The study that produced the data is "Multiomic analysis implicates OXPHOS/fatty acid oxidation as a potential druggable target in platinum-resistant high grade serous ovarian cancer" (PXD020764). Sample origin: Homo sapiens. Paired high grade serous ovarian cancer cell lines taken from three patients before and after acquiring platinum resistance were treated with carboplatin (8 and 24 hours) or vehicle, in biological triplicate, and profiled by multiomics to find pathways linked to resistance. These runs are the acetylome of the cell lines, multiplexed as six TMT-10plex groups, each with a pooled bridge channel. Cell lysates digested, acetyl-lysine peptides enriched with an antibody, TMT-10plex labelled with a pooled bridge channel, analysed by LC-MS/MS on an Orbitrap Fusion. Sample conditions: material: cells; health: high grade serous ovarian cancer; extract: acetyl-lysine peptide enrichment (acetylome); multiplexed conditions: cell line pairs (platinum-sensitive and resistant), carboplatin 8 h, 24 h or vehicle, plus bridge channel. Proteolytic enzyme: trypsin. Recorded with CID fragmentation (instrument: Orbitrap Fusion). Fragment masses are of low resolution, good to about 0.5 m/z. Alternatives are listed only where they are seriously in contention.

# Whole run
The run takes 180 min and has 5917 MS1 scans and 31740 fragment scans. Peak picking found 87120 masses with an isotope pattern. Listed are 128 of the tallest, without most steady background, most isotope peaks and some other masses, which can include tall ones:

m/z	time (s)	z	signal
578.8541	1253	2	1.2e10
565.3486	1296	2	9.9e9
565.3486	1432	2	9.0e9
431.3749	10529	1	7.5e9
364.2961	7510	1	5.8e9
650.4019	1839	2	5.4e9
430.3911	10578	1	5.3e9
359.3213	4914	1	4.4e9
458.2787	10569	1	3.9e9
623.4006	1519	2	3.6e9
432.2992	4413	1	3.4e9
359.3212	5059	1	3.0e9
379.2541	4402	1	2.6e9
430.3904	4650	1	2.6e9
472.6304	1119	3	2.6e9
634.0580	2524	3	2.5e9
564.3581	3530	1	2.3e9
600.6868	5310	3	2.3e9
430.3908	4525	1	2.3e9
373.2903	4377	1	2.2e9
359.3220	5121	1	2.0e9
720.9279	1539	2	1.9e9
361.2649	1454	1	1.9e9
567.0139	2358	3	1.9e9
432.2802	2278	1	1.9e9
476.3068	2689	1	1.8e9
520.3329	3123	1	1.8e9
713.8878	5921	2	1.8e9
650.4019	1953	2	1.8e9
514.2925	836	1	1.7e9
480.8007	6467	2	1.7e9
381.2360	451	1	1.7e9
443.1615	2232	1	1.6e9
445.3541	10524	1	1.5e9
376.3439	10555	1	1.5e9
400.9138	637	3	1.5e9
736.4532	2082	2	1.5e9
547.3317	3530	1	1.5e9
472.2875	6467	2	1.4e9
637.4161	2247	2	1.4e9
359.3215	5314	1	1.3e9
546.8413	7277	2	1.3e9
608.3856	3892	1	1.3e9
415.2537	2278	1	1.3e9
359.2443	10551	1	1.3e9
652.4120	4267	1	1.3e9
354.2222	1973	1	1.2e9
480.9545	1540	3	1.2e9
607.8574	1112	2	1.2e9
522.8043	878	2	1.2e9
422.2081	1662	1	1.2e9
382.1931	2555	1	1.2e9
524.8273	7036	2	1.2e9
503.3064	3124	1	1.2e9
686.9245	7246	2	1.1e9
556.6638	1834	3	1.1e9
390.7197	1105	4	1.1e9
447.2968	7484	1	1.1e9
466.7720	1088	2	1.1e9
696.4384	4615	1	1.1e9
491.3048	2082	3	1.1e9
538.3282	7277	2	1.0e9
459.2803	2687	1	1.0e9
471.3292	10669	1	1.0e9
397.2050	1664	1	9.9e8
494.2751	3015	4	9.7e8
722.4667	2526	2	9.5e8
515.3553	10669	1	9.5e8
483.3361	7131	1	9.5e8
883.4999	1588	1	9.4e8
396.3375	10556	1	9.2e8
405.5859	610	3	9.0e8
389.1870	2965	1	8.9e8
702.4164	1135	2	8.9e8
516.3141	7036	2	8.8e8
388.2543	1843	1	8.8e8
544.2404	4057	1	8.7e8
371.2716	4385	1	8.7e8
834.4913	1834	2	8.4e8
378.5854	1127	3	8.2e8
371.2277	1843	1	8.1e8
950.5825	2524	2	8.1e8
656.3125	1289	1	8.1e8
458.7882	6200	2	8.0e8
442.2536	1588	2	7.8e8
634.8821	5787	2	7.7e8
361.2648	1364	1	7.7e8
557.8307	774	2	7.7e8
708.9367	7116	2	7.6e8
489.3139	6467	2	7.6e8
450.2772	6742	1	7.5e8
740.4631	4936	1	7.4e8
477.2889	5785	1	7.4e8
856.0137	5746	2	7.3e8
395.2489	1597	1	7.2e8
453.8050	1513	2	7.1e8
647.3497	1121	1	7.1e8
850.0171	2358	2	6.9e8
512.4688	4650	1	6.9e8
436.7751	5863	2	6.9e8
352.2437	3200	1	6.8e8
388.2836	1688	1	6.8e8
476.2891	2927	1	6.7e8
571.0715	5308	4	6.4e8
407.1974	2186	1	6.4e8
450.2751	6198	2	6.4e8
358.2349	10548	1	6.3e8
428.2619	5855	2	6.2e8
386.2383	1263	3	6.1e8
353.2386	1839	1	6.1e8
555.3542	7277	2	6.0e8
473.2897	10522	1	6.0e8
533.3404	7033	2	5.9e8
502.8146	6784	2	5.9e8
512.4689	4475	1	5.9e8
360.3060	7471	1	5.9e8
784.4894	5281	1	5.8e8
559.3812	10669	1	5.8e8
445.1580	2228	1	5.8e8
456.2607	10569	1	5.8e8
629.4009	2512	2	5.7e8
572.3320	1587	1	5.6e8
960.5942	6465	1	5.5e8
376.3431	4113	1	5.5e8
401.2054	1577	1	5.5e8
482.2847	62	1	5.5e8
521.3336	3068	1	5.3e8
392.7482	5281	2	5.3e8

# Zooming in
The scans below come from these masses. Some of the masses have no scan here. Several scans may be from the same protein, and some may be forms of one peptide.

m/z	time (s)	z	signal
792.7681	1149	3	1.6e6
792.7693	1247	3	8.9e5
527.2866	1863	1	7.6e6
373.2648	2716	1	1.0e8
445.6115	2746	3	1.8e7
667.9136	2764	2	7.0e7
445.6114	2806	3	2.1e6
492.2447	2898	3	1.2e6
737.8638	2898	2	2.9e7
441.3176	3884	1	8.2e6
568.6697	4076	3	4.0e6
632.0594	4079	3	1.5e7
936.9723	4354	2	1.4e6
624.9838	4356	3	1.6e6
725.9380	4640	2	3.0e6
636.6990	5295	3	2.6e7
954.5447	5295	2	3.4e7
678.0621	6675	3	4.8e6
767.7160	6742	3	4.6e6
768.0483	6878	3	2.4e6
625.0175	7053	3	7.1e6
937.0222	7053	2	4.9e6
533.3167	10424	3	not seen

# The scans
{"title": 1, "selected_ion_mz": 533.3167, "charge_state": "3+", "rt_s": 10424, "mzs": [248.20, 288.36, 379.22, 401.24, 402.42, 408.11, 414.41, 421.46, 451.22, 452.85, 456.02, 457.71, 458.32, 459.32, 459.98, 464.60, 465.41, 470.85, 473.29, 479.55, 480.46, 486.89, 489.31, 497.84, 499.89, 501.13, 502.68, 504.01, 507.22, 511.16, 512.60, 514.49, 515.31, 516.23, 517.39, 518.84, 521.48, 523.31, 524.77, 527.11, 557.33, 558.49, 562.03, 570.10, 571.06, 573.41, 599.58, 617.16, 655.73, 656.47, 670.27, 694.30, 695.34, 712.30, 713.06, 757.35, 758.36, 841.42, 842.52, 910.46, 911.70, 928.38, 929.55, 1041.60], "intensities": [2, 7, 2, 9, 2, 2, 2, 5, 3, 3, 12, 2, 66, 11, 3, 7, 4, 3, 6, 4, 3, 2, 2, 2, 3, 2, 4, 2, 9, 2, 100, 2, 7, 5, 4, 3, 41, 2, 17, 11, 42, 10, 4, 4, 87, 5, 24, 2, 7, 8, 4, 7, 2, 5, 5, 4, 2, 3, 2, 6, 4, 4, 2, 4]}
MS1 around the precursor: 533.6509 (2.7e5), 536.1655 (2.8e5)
Leading candidate: [TMT6plex]-MLGYFSLVGLLR - near certain
Protein: Eukaryotic translation initiation factor 3 subunit L (EIF3L, Q9Y262)
Peak annotations:
| m/z | ion |
|---|---|
| 379.22 | y7(2+) |
| 401.24 | y3 |
| 402.42 | y3 13C |
| 452.85 | y8(2+) |
| 456.02 | b6-18(2+) |
| 458.32 | y4 |
| 459.32 | y4 13C |
| 512.60 | b7-18(2+) |
| 521.48 | b7(2+) |
| 557.33 | y5 |
| 558.49 | y5 13C |
| 571.06 | b8(2+) |
| 599.58 | b9(2+) |
| 694.30 | b4 |
| 695.34 | b4 13C |
| 841.42 | b5 |
| 842.52 | b5 13C |
| 910.46 | b6-18 |
| 928.38 | b6 |
| 929.55 | b6 13C |
| 1041.60 | b7 |

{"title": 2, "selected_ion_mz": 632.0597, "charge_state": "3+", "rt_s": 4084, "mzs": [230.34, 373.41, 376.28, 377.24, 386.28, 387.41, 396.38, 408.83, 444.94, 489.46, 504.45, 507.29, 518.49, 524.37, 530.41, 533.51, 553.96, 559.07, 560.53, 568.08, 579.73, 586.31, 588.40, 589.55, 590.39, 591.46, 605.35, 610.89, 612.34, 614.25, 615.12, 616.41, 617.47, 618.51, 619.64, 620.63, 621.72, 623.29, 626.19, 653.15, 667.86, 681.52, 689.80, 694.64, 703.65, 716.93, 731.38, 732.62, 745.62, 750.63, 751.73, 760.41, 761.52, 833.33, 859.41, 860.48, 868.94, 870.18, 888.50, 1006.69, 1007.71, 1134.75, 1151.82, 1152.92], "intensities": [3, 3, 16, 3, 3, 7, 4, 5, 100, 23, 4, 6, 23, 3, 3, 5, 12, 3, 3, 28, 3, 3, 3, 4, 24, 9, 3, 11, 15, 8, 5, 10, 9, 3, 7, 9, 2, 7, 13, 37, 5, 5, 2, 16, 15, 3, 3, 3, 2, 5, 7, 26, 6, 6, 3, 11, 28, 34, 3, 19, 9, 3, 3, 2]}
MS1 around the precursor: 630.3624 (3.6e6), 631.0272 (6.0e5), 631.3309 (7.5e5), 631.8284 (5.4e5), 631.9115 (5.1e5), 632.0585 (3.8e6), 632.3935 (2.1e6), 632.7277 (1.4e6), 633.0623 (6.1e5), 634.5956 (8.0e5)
Leading candidate: [TMT6plex]-K[TMT6plex]GEDFVK[Acetyl]TLK[TMT6plex] - near certain
Protein: Malate dehydrogenase, mitochondrial (MDH2, P40926)
Peak annotations:
| m/z | ion |
|---|---|
| 376.28 | y1 |
| 377.24 | y1 13C |
| 387.41 | b3(2+) |
| 444.94 | b4(2+) |
| 489.46 | y2 |
| 518.49 | b5(2+) |
| 568.08 | b6(2+) |
| 590.39 | y3 |
| 591.46 | y3 13C |
| 616.41 | a2 |
| 653.15 | b7(2+) |
| 694.64 | b8-18(2+) |
| 703.65 | b8(2+) |
| 760.41 | y4 or b9(2+) |
| 860.48 | a4 |
| 888.50 | b4 |
| 1006.69 | y6 |
| 1007.71 | y6 13C |
| 1134.75 | b6 |

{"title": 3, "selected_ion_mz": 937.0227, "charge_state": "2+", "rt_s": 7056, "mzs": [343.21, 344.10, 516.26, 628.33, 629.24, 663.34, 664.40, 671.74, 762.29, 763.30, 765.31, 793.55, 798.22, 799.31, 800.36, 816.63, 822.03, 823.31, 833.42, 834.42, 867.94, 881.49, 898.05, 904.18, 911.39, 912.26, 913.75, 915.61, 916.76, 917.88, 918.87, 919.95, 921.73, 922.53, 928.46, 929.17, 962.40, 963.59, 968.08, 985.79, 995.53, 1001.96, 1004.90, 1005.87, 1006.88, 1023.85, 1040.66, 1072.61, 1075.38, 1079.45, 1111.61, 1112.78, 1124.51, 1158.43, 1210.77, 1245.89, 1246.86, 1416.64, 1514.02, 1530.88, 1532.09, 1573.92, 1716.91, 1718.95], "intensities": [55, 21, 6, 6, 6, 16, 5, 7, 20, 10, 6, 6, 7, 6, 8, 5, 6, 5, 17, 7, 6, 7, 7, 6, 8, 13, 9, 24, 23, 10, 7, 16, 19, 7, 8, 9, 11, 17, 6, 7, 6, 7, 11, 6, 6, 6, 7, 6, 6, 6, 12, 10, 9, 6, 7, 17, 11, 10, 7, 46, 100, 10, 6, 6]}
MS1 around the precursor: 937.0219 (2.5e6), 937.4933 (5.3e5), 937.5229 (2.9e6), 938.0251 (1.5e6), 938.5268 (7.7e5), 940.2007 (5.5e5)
Leading candidate: [TMT6plex]-ANTFVAELK[Acetyl]GLDPAR - near certain
Protein: Malate dehydrogenase, mitochondrial (MDH2, P40926)
Peak annotations:
| m/z | ion |
|---|---|
| 343.21 | y3 |
| 516.26 | b3 |
| 628.33 | y6 |
| 663.34 | b4 |
| 664.40 | b4 13C |
| 762.29 | b5 |
| 763.30 | b5 13C |
| 833.42 | b6 |
| 834.42 | b6 13C |
| 911.39 | y8 |
| 962.40 | b7 |
| 1040.66 | y9 |
| 1111.61 | y10 |
| 1112.78 | y10 13C |
| 1210.77 | y11 |
| 1245.89 | b9 |
| 1246.86 | b9 13C |
| 1530.88 | b12 |

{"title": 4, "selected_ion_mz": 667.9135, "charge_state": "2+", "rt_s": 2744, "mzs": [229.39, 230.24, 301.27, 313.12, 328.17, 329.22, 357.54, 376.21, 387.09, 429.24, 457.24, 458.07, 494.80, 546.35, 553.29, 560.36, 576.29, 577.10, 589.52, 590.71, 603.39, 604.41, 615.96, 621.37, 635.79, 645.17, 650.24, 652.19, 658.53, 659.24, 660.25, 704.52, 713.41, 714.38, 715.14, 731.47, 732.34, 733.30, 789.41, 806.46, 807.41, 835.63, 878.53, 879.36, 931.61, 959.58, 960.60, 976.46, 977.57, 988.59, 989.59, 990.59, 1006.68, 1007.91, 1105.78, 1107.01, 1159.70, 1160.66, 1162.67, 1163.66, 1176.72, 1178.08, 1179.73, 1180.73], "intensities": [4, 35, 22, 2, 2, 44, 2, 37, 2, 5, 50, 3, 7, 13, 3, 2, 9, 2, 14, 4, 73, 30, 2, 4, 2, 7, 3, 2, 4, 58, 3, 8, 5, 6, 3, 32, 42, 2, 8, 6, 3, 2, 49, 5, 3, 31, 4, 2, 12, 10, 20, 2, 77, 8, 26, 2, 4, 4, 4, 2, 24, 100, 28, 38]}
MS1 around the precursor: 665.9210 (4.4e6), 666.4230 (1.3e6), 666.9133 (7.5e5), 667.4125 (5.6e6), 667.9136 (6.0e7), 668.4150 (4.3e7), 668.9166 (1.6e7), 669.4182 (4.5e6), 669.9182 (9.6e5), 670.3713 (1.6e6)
Leading candidate: [TMT6plex]-VQFQGK[Acetyl]K[TMT6plex] - near certain
Protein: Lupus La protein (SSB, P05455)
Peak annotations:
| m/z | ion |
|---|---|
| 301.27 | a1 |
| 329.22 | b1 |
| 376.21 | y1 |
| 429.24 | a2 |
| 457.24 | b2 |
| 458.07 | b2 13C |
| 546.35 | y2 |
| 576.29 | a3 |
| 603.39 | y3 |
| 659.24 | prec-18(2+) |
| 713.41 | y4-18 |
| 731.47 | y4 |
| 732.34 | b4 |
| 733.30 | b4 13C |
| 789.41 | b5 |
| 878.53 | y5 |
| 879.36 | y5 13C |
| 931.61 | a6 |
| 959.58 | b6 |
| 960.60 | b6 13C |
| 988.59 | y6-18 |
| 989.59 | y6-17 |
| 990.59 | y6-17 13C |
| 1006.68 | y6 |

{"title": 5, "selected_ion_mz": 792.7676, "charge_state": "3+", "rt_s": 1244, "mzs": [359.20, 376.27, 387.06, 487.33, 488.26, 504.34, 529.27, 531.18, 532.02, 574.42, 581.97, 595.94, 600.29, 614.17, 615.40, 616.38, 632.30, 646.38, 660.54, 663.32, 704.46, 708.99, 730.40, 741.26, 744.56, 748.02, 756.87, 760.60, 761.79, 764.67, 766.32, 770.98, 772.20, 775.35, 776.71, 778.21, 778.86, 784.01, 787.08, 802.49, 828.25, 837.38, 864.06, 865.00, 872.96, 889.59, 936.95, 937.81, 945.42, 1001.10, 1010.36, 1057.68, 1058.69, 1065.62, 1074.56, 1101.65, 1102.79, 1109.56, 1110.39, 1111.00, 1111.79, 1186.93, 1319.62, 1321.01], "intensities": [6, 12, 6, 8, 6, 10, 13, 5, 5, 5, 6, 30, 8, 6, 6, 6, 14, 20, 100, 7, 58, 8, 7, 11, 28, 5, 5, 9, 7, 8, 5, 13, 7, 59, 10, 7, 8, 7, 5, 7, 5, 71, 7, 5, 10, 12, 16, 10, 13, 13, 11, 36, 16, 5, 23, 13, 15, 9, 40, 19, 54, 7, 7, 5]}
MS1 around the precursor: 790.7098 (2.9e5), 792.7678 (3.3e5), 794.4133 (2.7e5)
Leading candidate: [TMT6plex]-EETDK[TMT6plex]EEPASK[Acetyl]QQK[TMT6plex] - near certain
Protein: Lupus La protein (SSB, P05455)
Peak annotations:
| m/z | ion |
|---|---|
| 376.27 | y1 |
| 487.33 | y2-17 |
| 504.34 | y2 |
| 529.27 | y7(2+) |
| 595.94 | b6(2+) |
| 615.40 | y3-17 |
| 632.30 | y3 |
| 660.54 | b7(2+) |
| 704.46 | b4 |
| 708.99 | b8(2+) |
| 744.56 | b9(2+) |
| 778.86 | b10-18(2+) |
| 802.49 | y4 |
| 837.38 | y10(2+) |
| 864.06 | b11-18(2+) |
| 872.96 | b11(2+) |
| 889.59 | y5 |
| 936.95 | b12(2+) |
| 945.42 | y12(2+) |
| 1057.68 | y7 |
| 1058.69 | y7 13C |
| 1319.62 | b7 |

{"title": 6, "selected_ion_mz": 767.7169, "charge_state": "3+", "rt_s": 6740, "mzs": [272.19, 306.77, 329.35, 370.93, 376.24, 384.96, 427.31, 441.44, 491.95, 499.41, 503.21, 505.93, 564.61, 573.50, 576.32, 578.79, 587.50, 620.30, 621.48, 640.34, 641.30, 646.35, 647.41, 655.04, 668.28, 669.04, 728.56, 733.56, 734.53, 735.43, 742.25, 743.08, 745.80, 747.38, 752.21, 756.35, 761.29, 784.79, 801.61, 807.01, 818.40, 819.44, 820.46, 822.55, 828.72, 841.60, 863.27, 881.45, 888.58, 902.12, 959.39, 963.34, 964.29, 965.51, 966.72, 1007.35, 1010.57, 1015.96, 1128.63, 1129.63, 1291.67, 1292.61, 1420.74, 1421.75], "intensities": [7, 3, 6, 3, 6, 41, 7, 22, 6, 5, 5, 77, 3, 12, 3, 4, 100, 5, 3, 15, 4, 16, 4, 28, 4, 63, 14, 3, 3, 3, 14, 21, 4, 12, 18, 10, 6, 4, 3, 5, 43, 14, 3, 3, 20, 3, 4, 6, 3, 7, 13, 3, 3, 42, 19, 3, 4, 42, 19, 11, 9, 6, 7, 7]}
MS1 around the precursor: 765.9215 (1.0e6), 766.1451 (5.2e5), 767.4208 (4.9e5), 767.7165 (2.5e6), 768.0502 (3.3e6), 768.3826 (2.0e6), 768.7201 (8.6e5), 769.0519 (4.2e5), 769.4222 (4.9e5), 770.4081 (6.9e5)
Leading candidate: [TMT6plex]-IC[Carbamidomethyl]HQIEYYFGDFNLPR - near certain
Protein: Lupus La protein (SSB, P05455)
Peak annotations:
| m/z | ion |
|---|---|
| 272.19 | y2 |
| 384.96 | b4(2+) |
| 441.44 | b5(2+) |
| 499.41 | y4 |
| 503.21 | b2 |
| 505.93 | b6(2+) |
| 587.50 | b7(2+) |
| 640.34 | b3 |
| 641.30 | b3 13C |
| 646.35 | y5 |
| 647.41 | y5 13C |
| 669.04 | b8(2+) |
| 742.25 | b9(2+) |
| 818.40 | y7 |
| 819.44 | y7 13C |
| 828.72 | b11(2+) |
| 881.45 | b5 |
| 902.12 | b12(2+) |
| 959.39 | b13(2+) |
| 965.51 | y8 |
| 1010.57 | b6 |
| 1015.96 | b14(2+) |
| 1128.63 | y9 |
| 1129.63 | y9 13C |
| 1291.67 | y10 |
| 1292.61 | y10 13C |
| 1420.74 | y11 |
| 1421.75 | y11 13C |

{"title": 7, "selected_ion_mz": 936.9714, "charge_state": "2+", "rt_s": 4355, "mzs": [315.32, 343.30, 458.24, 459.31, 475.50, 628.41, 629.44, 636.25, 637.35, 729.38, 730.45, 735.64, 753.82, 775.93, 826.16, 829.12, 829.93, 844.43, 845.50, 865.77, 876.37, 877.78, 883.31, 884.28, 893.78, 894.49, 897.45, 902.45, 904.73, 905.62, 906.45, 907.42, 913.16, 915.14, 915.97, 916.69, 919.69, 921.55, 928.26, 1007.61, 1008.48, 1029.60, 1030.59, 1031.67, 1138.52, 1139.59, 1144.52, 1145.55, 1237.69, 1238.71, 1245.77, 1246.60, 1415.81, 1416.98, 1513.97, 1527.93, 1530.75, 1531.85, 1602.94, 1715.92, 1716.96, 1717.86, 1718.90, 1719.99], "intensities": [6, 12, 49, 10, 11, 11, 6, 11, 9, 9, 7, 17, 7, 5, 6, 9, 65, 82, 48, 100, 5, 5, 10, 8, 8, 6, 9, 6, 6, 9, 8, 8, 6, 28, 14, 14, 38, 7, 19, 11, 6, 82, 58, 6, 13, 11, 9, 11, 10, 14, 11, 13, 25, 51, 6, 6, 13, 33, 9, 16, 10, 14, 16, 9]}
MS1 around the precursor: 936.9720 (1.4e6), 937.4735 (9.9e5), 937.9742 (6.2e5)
Leading candidate: [TMT6plex]-IDK[Acetyl]TDYMVGSYGPR - near certain
Protein: Rho GDP-dissociation inhibitor 1 (ARHGDIA, P52565)
Peak annotations:
| m/z | ion |
|---|---|
| 315.32 | a1 |
| 343.30 | b1 |
| 458.24 | b2 |
| 459.31 | b2 13C |
| 628.41 | b3 |
| 636.25 | y6 |
| 729.38 | b4 |
| 735.64 | y7 |
| 844.43 | b5 |
| 845.50 | b5 13C |
| 928.26 | prec-18(2+) |
| 1007.61 | b6 |
| 1008.48 | b6 13C |
| 1029.60 | y9 |
| 1030.59 | y9 13C |
| 1138.52 | b7 |
| 1139.59 | b7 13C |
| 1144.52 | y10 |
| 1237.69 | b8 |
| 1245.77 | y11 |
| 1415.81 | y12 |
| 1527.93 | b11-17 |
| 1530.75 | y13 |

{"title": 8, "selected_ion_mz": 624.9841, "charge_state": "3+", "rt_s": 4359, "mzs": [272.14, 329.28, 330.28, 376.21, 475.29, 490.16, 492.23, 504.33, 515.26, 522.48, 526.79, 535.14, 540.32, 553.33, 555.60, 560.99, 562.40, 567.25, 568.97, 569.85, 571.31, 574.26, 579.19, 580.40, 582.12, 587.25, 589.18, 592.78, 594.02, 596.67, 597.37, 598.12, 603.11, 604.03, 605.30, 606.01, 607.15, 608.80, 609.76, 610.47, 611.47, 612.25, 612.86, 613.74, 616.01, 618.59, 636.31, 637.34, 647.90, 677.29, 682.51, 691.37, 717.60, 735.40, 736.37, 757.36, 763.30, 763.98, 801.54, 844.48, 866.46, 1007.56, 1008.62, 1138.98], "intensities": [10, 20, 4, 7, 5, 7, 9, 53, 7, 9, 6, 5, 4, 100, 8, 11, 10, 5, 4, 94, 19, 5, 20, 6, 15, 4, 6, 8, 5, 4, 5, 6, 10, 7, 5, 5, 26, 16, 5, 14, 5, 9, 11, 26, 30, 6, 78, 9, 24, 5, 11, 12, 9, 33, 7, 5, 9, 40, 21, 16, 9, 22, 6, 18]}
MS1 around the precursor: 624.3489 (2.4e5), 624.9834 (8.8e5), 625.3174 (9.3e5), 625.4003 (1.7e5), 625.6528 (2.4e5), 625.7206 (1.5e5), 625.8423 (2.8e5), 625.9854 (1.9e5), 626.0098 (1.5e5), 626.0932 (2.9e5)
The same neutral mass as scan 7, at another charge and at about the same time. Shared peaks include that scan's b5, b6, y6 and y7.
Leading candidate: [TMT6plex]-IDK[Acetyl]TDYMVGSYGPR - near certain
Protein: Rho GDP-dissociation inhibitor 1 (ARHGDIA, P52565)
Peak annotations:
| m/z | ion |
|---|---|
| 272.14 | y2 |
| 329.28 | y3 |
| 475.29 | y4-17 |
| 492.23 | y4 |
| 504.33 | b6(2+) |
| 515.26 | y9(2+) |
| 560.99 | b7-18(2+) |
| 569.85 | b7(2+) |
| 579.19 | y5 |
| 610.47 | b8-18(2+) or b3-18 |
| 636.31 | y6 |
| 637.34 | y6 13C |
| 647.90 | b9(2+) |
| 682.51 | b10-18(2+) |
| 691.37 | b10(2+) |
| 735.40 | y7 |
| 736.37 | y7 13C |
| 763.98 | b11-18(2+) |
| 801.54 | b12(2+) |
| 844.48 | b5 |
| 866.46 | y8 |
| 1007.56 | b6 |
| 1008.62 | b6 13C |

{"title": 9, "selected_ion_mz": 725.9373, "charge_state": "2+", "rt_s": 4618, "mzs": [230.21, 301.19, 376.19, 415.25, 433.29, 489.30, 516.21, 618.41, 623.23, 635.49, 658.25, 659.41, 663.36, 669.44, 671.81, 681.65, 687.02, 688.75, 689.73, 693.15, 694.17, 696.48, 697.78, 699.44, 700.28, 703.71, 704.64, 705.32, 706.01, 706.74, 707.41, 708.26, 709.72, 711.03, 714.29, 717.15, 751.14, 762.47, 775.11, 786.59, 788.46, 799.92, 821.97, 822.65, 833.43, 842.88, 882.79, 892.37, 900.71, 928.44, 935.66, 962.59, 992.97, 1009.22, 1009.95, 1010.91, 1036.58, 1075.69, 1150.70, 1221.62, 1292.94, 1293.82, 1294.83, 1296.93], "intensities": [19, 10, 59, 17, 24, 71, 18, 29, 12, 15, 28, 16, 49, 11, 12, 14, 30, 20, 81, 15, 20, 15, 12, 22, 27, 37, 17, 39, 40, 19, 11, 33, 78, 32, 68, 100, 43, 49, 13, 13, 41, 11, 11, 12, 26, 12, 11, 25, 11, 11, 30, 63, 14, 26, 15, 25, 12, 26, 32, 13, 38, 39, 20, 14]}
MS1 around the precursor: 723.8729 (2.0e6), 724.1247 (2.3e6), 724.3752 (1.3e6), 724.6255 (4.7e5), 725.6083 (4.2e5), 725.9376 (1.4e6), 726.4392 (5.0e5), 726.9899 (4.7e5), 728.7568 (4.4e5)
Against scan 3, this peptide measures about 422.17 Da lighter. Shared peaks include that scan's b3, b4, b5, b6 and b7. Shifted by that mass: that scan's y8 to 489.30 (y2 here), y9 to 618.41 (y3 here), y10 to 689.73 (y4 here), y11 to 788.46 (y5 here).
Leading candidate: [TMT6plex]-ANTFVAELK[TMT6plex] - near certain
Protein: Malate dehydrogenase, mitochondrial (MDH2, P40926)
Peak annotations:
| m/z | ion |
|---|---|
| 301.19 | b1 |
| 376.19 | y1 |
| 415.25 | b2 |
| 489.30 | y2 |
| 516.21 | b3 |
| 618.41 | y3 |
| 663.36 | b4 |
| 689.73 | y4 |
| 717.15 | prec-18(2+) |
| 762.47 | b5 |
| 788.46 | y5 |
| 833.43 | b6 |
| 935.66 | y6 |
| 962.59 | b7 |
| 1036.58 | y7 |
| 1075.69 | b8 |
| 1150.70 | y8 |

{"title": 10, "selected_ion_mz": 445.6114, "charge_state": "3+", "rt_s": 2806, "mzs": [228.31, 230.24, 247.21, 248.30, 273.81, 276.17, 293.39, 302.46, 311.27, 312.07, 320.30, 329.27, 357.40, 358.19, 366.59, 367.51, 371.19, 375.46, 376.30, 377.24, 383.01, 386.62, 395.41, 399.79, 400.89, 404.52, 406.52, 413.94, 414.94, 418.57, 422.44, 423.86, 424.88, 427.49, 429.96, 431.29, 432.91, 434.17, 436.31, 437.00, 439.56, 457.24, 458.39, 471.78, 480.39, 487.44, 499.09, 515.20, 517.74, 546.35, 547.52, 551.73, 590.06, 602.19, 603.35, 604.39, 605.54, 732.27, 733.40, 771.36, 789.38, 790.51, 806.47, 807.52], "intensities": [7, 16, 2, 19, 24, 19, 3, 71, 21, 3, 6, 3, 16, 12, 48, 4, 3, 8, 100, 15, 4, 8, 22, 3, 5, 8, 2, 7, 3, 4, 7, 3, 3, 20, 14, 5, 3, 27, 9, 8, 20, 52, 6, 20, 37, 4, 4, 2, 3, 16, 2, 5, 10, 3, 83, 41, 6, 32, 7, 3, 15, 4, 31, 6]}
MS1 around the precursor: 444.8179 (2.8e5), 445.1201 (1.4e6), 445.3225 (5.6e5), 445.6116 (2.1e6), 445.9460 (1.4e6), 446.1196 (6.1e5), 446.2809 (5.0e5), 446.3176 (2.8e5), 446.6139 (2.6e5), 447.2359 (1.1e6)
The same neutral mass as scan 4, in a different charge state. Recurring here: scan 4's b1, b2, b4, b5, y1, y2 and y3.
Leading candidate: [TMT6plex]-VQFQGK[Acetyl]K[TMT6plex] - near certain
Protein: Lupus La protein (SSB, P05455)
Peak annotations:
| m/z | ion |
|---|---|
| 273.81 | y2(2+) |
| 329.27 | b1 |
| 366.59 | b4(2+) or y4(2+) |
| 376.30 | y1 |
| 377.24 | y1 13C |
| 395.41 | b5(2+) |
| 457.24 | b2 |
| 458.39 | b2 13C |
| 480.39 | b6(2+) |
| 546.35 | y2 |
| 547.52 | y2 13C |
| 603.35 | y3 |
| 732.27 | b4 |
| 733.40 | b4 13C |
| 771.36 | b5-18 |
| 789.38 | b5 |
| 790.51 | b5 13C |

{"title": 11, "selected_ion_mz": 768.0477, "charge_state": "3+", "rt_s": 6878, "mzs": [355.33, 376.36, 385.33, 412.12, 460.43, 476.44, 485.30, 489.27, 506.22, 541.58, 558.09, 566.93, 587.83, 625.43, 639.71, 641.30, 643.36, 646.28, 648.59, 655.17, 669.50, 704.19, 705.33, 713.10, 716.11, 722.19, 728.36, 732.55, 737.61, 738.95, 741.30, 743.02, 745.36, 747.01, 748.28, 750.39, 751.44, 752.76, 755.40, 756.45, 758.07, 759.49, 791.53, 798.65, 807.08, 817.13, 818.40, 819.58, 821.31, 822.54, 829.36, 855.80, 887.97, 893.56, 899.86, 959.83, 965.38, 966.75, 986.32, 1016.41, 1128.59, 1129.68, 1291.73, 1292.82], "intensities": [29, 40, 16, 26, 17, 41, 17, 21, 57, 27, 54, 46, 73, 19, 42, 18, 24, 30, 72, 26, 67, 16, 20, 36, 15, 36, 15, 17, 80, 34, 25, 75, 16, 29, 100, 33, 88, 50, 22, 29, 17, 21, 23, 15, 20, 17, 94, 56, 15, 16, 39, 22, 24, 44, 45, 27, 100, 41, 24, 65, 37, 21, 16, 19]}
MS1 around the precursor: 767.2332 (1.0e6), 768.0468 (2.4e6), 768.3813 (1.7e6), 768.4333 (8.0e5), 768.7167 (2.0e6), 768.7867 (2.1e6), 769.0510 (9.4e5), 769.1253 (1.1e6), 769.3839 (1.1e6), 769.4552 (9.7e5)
Leading candidate: [TMT6plex]-IC[Carbamidomethyl]HQ[Deamidated]IEYYFGDFNLPR - long shot
Protein: Lupus La protein (SSB, P05455), if the peptide is right
Peak annotations:
| m/z | ion |
|---|---|
| 385.33 | y3 |
| 485.30 | b2-18 |
| 506.22 | b6(2+) |
| 587.83 | b7(2+) |
| 646.28 | y5 or y10(2+) |
| 669.50 | b8(2+) |
| 743.02 | b9(2+) |
| 818.40 | y7 |
| 819.58 | y7 13C |
| 829.36 | b11(2+) |
| 959.83 | b13(2+) |
| 965.38 | y8 |
| 1016.41 | b14(2+) |
| 1128.59 | y9 |
| 1129.68 | y9 13C |
| 1291.73 | y10 |

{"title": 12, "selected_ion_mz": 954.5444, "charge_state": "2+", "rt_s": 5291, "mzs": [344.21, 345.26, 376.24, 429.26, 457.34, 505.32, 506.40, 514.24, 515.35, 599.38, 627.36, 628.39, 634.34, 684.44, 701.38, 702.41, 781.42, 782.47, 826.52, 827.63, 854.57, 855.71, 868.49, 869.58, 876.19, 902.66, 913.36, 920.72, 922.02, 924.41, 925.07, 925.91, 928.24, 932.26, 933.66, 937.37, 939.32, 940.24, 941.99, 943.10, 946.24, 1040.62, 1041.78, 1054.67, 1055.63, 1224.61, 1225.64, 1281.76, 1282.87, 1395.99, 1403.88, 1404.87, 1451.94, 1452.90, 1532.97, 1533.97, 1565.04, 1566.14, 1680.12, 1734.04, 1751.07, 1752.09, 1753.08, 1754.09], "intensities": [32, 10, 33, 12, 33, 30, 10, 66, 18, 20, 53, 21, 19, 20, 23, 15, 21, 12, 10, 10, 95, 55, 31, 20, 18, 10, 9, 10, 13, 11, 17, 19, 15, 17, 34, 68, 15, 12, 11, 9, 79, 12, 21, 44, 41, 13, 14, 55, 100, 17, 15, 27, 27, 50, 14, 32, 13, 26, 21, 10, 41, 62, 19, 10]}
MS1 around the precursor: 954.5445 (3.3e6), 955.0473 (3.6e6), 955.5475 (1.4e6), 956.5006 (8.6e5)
Leading candidate: [TMT6plex]-NLGIGK[Acetyl]VSSFEEK[TMT6plex] - near certain
Protein: Malate dehydrogenase, mitochondrial (MDH2, P40926)
Peak annotations:
| m/z | ion |
|---|---|
| 344.21 | b1 |
| 376.24 | y1 |
| 429.26 | a2 |
| 457.34 | b2 |
| 505.32 | y2 |
| 506.40 | y2 13C |
| 514.24 | b3 |
| 515.35 | b3 13C |
| 599.38 | a4 |
| 627.36 | b4 |
| 628.39 | b4 13C |
| 634.34 | y3 |
| 684.44 | b5 |
| 781.42 | y4 |
| 782.47 | y4 13C |
| 826.52 | a6 |
| 854.57 | b6 |
| 855.71 | b6 13C |
| 868.49 | y5 |
| 869.58 | y5 13C |
| 1040.62 | b8 |
| 1054.67 | y7 |
| 1224.61 | y8 |
| 1281.76 | y9 |
| 1403.88 | b11 |
| 1451.94 | y11 |
| 1532.97 | b12 |
| 1565.04 | y12 |

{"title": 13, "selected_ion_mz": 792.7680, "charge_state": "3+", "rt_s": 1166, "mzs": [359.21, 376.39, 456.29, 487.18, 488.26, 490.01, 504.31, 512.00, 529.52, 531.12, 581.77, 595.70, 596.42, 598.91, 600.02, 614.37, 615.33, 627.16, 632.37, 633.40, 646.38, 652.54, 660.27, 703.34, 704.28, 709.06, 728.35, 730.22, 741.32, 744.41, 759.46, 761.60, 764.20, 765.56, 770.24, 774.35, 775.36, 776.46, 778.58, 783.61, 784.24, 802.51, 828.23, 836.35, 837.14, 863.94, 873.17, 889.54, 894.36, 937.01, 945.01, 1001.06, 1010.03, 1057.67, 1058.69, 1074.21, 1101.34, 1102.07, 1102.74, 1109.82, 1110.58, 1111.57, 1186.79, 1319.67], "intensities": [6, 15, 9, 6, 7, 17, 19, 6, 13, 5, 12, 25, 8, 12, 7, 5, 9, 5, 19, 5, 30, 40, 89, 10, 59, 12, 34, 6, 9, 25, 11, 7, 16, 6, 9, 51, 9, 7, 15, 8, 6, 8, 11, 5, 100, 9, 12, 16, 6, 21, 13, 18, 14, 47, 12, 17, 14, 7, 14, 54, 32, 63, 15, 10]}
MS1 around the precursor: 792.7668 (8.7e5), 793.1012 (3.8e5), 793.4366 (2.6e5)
Same precursor as scan 5. Shared peaks include scan 5's y2, y3, y4, y5, y7, y7(2+), y10(2+) and y12(2+).
Leading candidate: [TMT6plex]-EETDK[TMT6plex]EEPASK[Acetyl]QQK[TMT6plex] - near certain
Protein: Lupus La protein (SSB, P05455)
Peak annotations:
| m/z | ion |
|---|---|
| 376.39 | y1 |
| 488.26 | b2 |
| 504.31 | y2 |
| 529.52 | y7(2+) |
| 614.37 | y3-18 |
| 615.33 | y3-17 |
| 632.37 | y3 |
| 633.40 | y3 13C |
| 660.27 | b7(2+) |
| 704.28 | b4 |
| 709.06 | b8(2+) |
| 744.41 | b9(2+) |
| 802.51 | y4 |
| 837.14 | y10(2+) |
| 863.94 | b11-18(2+) |
| 873.17 | b11(2+) |
| 889.54 | y5 |
| 894.36 | y11(2+) |
| 937.01 | b12(2+) |
| 945.01 | y12(2+) |
| 1010.03 | y13(2+) |
| 1057.67 | y7 |
| 1058.69 | y7 13C |
| 1186.79 | y8 |
| 1319.67 | b7 |

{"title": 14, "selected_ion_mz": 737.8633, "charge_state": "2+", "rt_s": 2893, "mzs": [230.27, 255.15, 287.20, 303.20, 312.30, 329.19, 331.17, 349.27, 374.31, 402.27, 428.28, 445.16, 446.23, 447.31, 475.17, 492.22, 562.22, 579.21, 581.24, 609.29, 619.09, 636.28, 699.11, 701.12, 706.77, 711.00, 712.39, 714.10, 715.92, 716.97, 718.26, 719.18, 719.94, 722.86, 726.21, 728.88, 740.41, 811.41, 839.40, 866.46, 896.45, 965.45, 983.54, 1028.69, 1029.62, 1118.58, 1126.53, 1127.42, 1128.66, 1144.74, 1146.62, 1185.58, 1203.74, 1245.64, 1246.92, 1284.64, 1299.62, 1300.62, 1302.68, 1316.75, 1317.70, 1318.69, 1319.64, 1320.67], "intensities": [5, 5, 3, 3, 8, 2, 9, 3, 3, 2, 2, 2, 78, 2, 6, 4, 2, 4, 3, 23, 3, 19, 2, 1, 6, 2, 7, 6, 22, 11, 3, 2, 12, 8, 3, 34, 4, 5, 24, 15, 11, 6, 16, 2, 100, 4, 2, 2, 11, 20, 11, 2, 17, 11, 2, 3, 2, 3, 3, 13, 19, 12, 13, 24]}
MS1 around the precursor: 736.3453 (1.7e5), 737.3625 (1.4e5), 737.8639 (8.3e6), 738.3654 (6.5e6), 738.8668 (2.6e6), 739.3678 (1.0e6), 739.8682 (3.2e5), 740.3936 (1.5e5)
Against scan 7, the neutral mass is about 398.22 Da lighter. Recurring here: that scan's y6 and y9. Moved by the same mass: that scan's b4 to 331.17 (b1 here), b5 to 446.23 (b2 here), b6 to 609.29 (b3 here), b7 to 740.41 (b4 here), b8 to 839.40 (b5 here).
Leading candidate: [TMT6plex]-TDYMVGSYGPR - near certain
Protein: Rho GDP-dissociation inhibitor 1 (ARHGDIA, P52565)
Peak annotations:
| m/z | ion |
|---|---|
| 255.15 | y2-17 |
| 303.20 | a1 |
| 312.30 | y3-17 |
| 329.19 | y3 |
| 331.17 | b1 |
| 428.28 | b2-18 |
| 446.23 | b2 |
| 447.31 | b2 13C |
| 475.17 | y4-17 |
| 492.22 | y4 |
| 579.21 | y5 |
| 581.24 | a3 |
| 609.29 | b3 |
| 636.28 | y6 |
| 712.39 | a4 |
| 728.88 | prec-18(2+) |
| 740.41 | b4 |
| 811.41 | a5 |
| 839.40 | b5 |
| 866.46 | y8 |
| 896.45 | b6 |
| 965.45 | b7-18 |
| 983.54 | b7 |
| 1029.62 | y9 |
| 1118.58 | a8 |
| 1126.53 | y10-18 |
| 1128.66 | b8-18 |
| 1146.62 | b8 |
| 1185.58 | b9-18 |
| 1203.74 | b9 |
| 1300.62 | b10 |

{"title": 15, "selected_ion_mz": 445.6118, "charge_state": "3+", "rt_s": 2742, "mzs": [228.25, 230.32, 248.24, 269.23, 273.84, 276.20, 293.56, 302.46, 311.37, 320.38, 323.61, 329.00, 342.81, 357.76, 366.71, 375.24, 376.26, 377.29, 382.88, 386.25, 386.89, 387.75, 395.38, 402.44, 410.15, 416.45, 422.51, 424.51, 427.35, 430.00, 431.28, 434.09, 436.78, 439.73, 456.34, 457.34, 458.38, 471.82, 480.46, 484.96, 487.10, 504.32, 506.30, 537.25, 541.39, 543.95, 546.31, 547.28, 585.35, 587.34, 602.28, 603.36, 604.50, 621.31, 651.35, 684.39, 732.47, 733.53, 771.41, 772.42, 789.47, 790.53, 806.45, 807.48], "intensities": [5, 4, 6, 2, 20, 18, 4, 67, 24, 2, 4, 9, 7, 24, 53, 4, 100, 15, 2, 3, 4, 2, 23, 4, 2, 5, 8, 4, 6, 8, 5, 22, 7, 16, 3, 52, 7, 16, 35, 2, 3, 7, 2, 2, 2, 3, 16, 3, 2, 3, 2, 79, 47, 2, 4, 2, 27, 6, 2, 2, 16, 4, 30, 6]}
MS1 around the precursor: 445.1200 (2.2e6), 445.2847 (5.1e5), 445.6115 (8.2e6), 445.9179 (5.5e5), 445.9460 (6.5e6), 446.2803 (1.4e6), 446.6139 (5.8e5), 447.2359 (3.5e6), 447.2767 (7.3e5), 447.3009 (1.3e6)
The same neutral mass as scan 4, in a different charge state and at about the same time. The peaks in common include that scan's b2, b4, b5, y1, y2 and y3.
Leading candidate: [TMT6plex]-VQFQGK[Acetyl]K[TMT6plex] - near certain
Protein: Lupus La protein (SSB, P05455)
Peak annotations:
| m/z | ion |
|---|---|
| 273.84 | y2(2+) |
| 302.46 | y3(2+) |
| 357.76 | b4-18(2+) or y4-17(2+) |
| 366.71 | b4(2+) or y4(2+) |
| 376.26 | y1 |
| 377.29 | y1 13C |
| 395.38 | b5(2+) |
| 457.34 | b2 |
| 458.38 | b2 13C |
| 480.46 | b6(2+) |
| 546.31 | y2 |
| 547.28 | y2 13C |
| 585.35 | y3-18 |
| 587.34 | b3-17 |
| 603.36 | y3 |
| 732.47 | b4 |
| 733.53 | b4 13C |
| 789.47 | b5 |
| 790.53 | b5 13C |

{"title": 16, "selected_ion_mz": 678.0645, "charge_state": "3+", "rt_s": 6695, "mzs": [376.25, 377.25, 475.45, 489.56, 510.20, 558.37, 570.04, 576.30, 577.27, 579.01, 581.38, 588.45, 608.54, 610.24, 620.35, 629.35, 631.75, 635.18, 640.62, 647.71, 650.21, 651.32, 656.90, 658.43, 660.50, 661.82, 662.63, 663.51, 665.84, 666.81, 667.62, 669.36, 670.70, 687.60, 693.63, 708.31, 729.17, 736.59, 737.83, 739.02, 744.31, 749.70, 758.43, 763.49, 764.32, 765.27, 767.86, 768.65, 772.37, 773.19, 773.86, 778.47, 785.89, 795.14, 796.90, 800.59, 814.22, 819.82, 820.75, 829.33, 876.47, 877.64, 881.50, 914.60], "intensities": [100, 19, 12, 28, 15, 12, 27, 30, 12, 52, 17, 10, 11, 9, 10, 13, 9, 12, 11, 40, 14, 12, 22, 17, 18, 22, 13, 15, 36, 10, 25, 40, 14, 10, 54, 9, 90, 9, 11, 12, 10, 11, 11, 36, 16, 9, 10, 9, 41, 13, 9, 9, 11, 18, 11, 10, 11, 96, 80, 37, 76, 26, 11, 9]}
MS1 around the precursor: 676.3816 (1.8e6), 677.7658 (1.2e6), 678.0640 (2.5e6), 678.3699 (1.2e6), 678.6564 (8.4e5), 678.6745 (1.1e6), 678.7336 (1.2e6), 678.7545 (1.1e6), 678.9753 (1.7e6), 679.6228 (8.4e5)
Leading candidate: [TMT6plex]-M[Oxidation]ISDAIPELK[Acetyl]ASIK[TMT6plex] - near certain
Protein: Malate dehydrogenase, mitochondrial (MDH2, P40926)
Peak annotations:
| m/z | ion |
|---|---|
| 376.25 | y1 |
| 489.56 | y2 |
| 576.30 | y3 |
| 579.01 | y8(2+) |
| 608.54 | b9(2+) |
| 647.71 | y4 |
| 693.63 | b10(2+) |
| 729.17 | b11(2+) |
| 763.49 | b5 |
| 764.32 | b5 13C |
| 772.37 | b12(2+) or y12(2+) |
| 829.33 | b13(2+) |
| 876.47 | b6 |
| 877.64 | b6 13C |

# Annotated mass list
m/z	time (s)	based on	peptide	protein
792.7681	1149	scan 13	[TMT6plex]-EETDK[TMT6plex]EEPASK[Acetyl]QQK[TMT6plex]	SSB
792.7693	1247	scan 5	[TMT6plex]-EETDK[TMT6plex]EEPASK[Acetyl]QQK[TMT6plex]	SSB
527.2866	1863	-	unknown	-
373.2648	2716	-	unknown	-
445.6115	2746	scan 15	[TMT6plex]-VQFQGK[Acetyl]K[TMT6plex]	SSB
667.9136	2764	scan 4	[TMT6plex]-VQFQGK[Acetyl]K[TMT6plex]	SSB
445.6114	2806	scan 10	[TMT6plex]-VQFQGK[Acetyl]K[TMT6plex]	SSB
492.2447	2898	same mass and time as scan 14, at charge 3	[TMT6plex]-TDYMVGSYGPR	ARHGDIA
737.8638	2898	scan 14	[TMT6plex]-TDYMVGSYGPR	ARHGDIA
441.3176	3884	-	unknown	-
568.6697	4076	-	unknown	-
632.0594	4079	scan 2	[TMT6plex]-K[TMT6plex]GEDFVK[Acetyl]TLK[TMT6plex]	MDH2
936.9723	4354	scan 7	[TMT6plex]-IDK[Acetyl]TDYMVGSYGPR	ARHGDIA
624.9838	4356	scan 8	[TMT6plex]-IDK[Acetyl]TDYMVGSYGPR	ARHGDIA
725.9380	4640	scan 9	[TMT6plex]-ANTFVAELK[TMT6plex]	MDH2
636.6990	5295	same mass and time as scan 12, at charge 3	[TMT6plex]-NLGIGK[Acetyl]VSSFEEK[TMT6plex]	MDH2
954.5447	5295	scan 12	[TMT6plex]-NLGIGK[Acetyl]VSSFEEK[TMT6plex]	MDH2
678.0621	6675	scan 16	[TMT6plex]-M[Oxidation]ISDAIPELK[Acetyl]ASIK[TMT6plex]	MDH2
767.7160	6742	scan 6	[TMT6plex]-IC[Carbamidomethyl]HQIEYYFGDFNLPR	SSB
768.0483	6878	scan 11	[TMT6plex]-IC[Carbamidomethyl]HQ[Deamidated]IEYYFGDFNLPR (only a guess)	SSB, if the peptide is right
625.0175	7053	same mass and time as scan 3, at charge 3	[TMT6plex]-ANTFVAELK[Acetyl]GLDPAR	MDH2
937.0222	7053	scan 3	[TMT6plex]-ANTFVAELK[Acetyl]GLDPAR	MDH2
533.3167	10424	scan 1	[TMT6plex]-MLGYFSLVGLLR	EIF3L

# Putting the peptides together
- Scans 2, 3, 9, 12 and 16: 5 peptides of Malate dehydrogenase, mitochondrial (MDH2, P40926). These scans cover residues 177-191 and 302-338 of its 338 residues.
- Scans 4, 5, 6, 10, 13 and 15: 3 peptides of Lupus La protein (SSB, P05455). These scans cover residues 17-32, 355-361 and 387-400 of its 408 residues. Scan 11 may belong here too.
- Scans 7, 8 and 14: 2 peptides of Rho GDP-dissociation inhibitor 1 (ARHGDIA, P52565). These scans cover residues 139-152 of its 204 residues.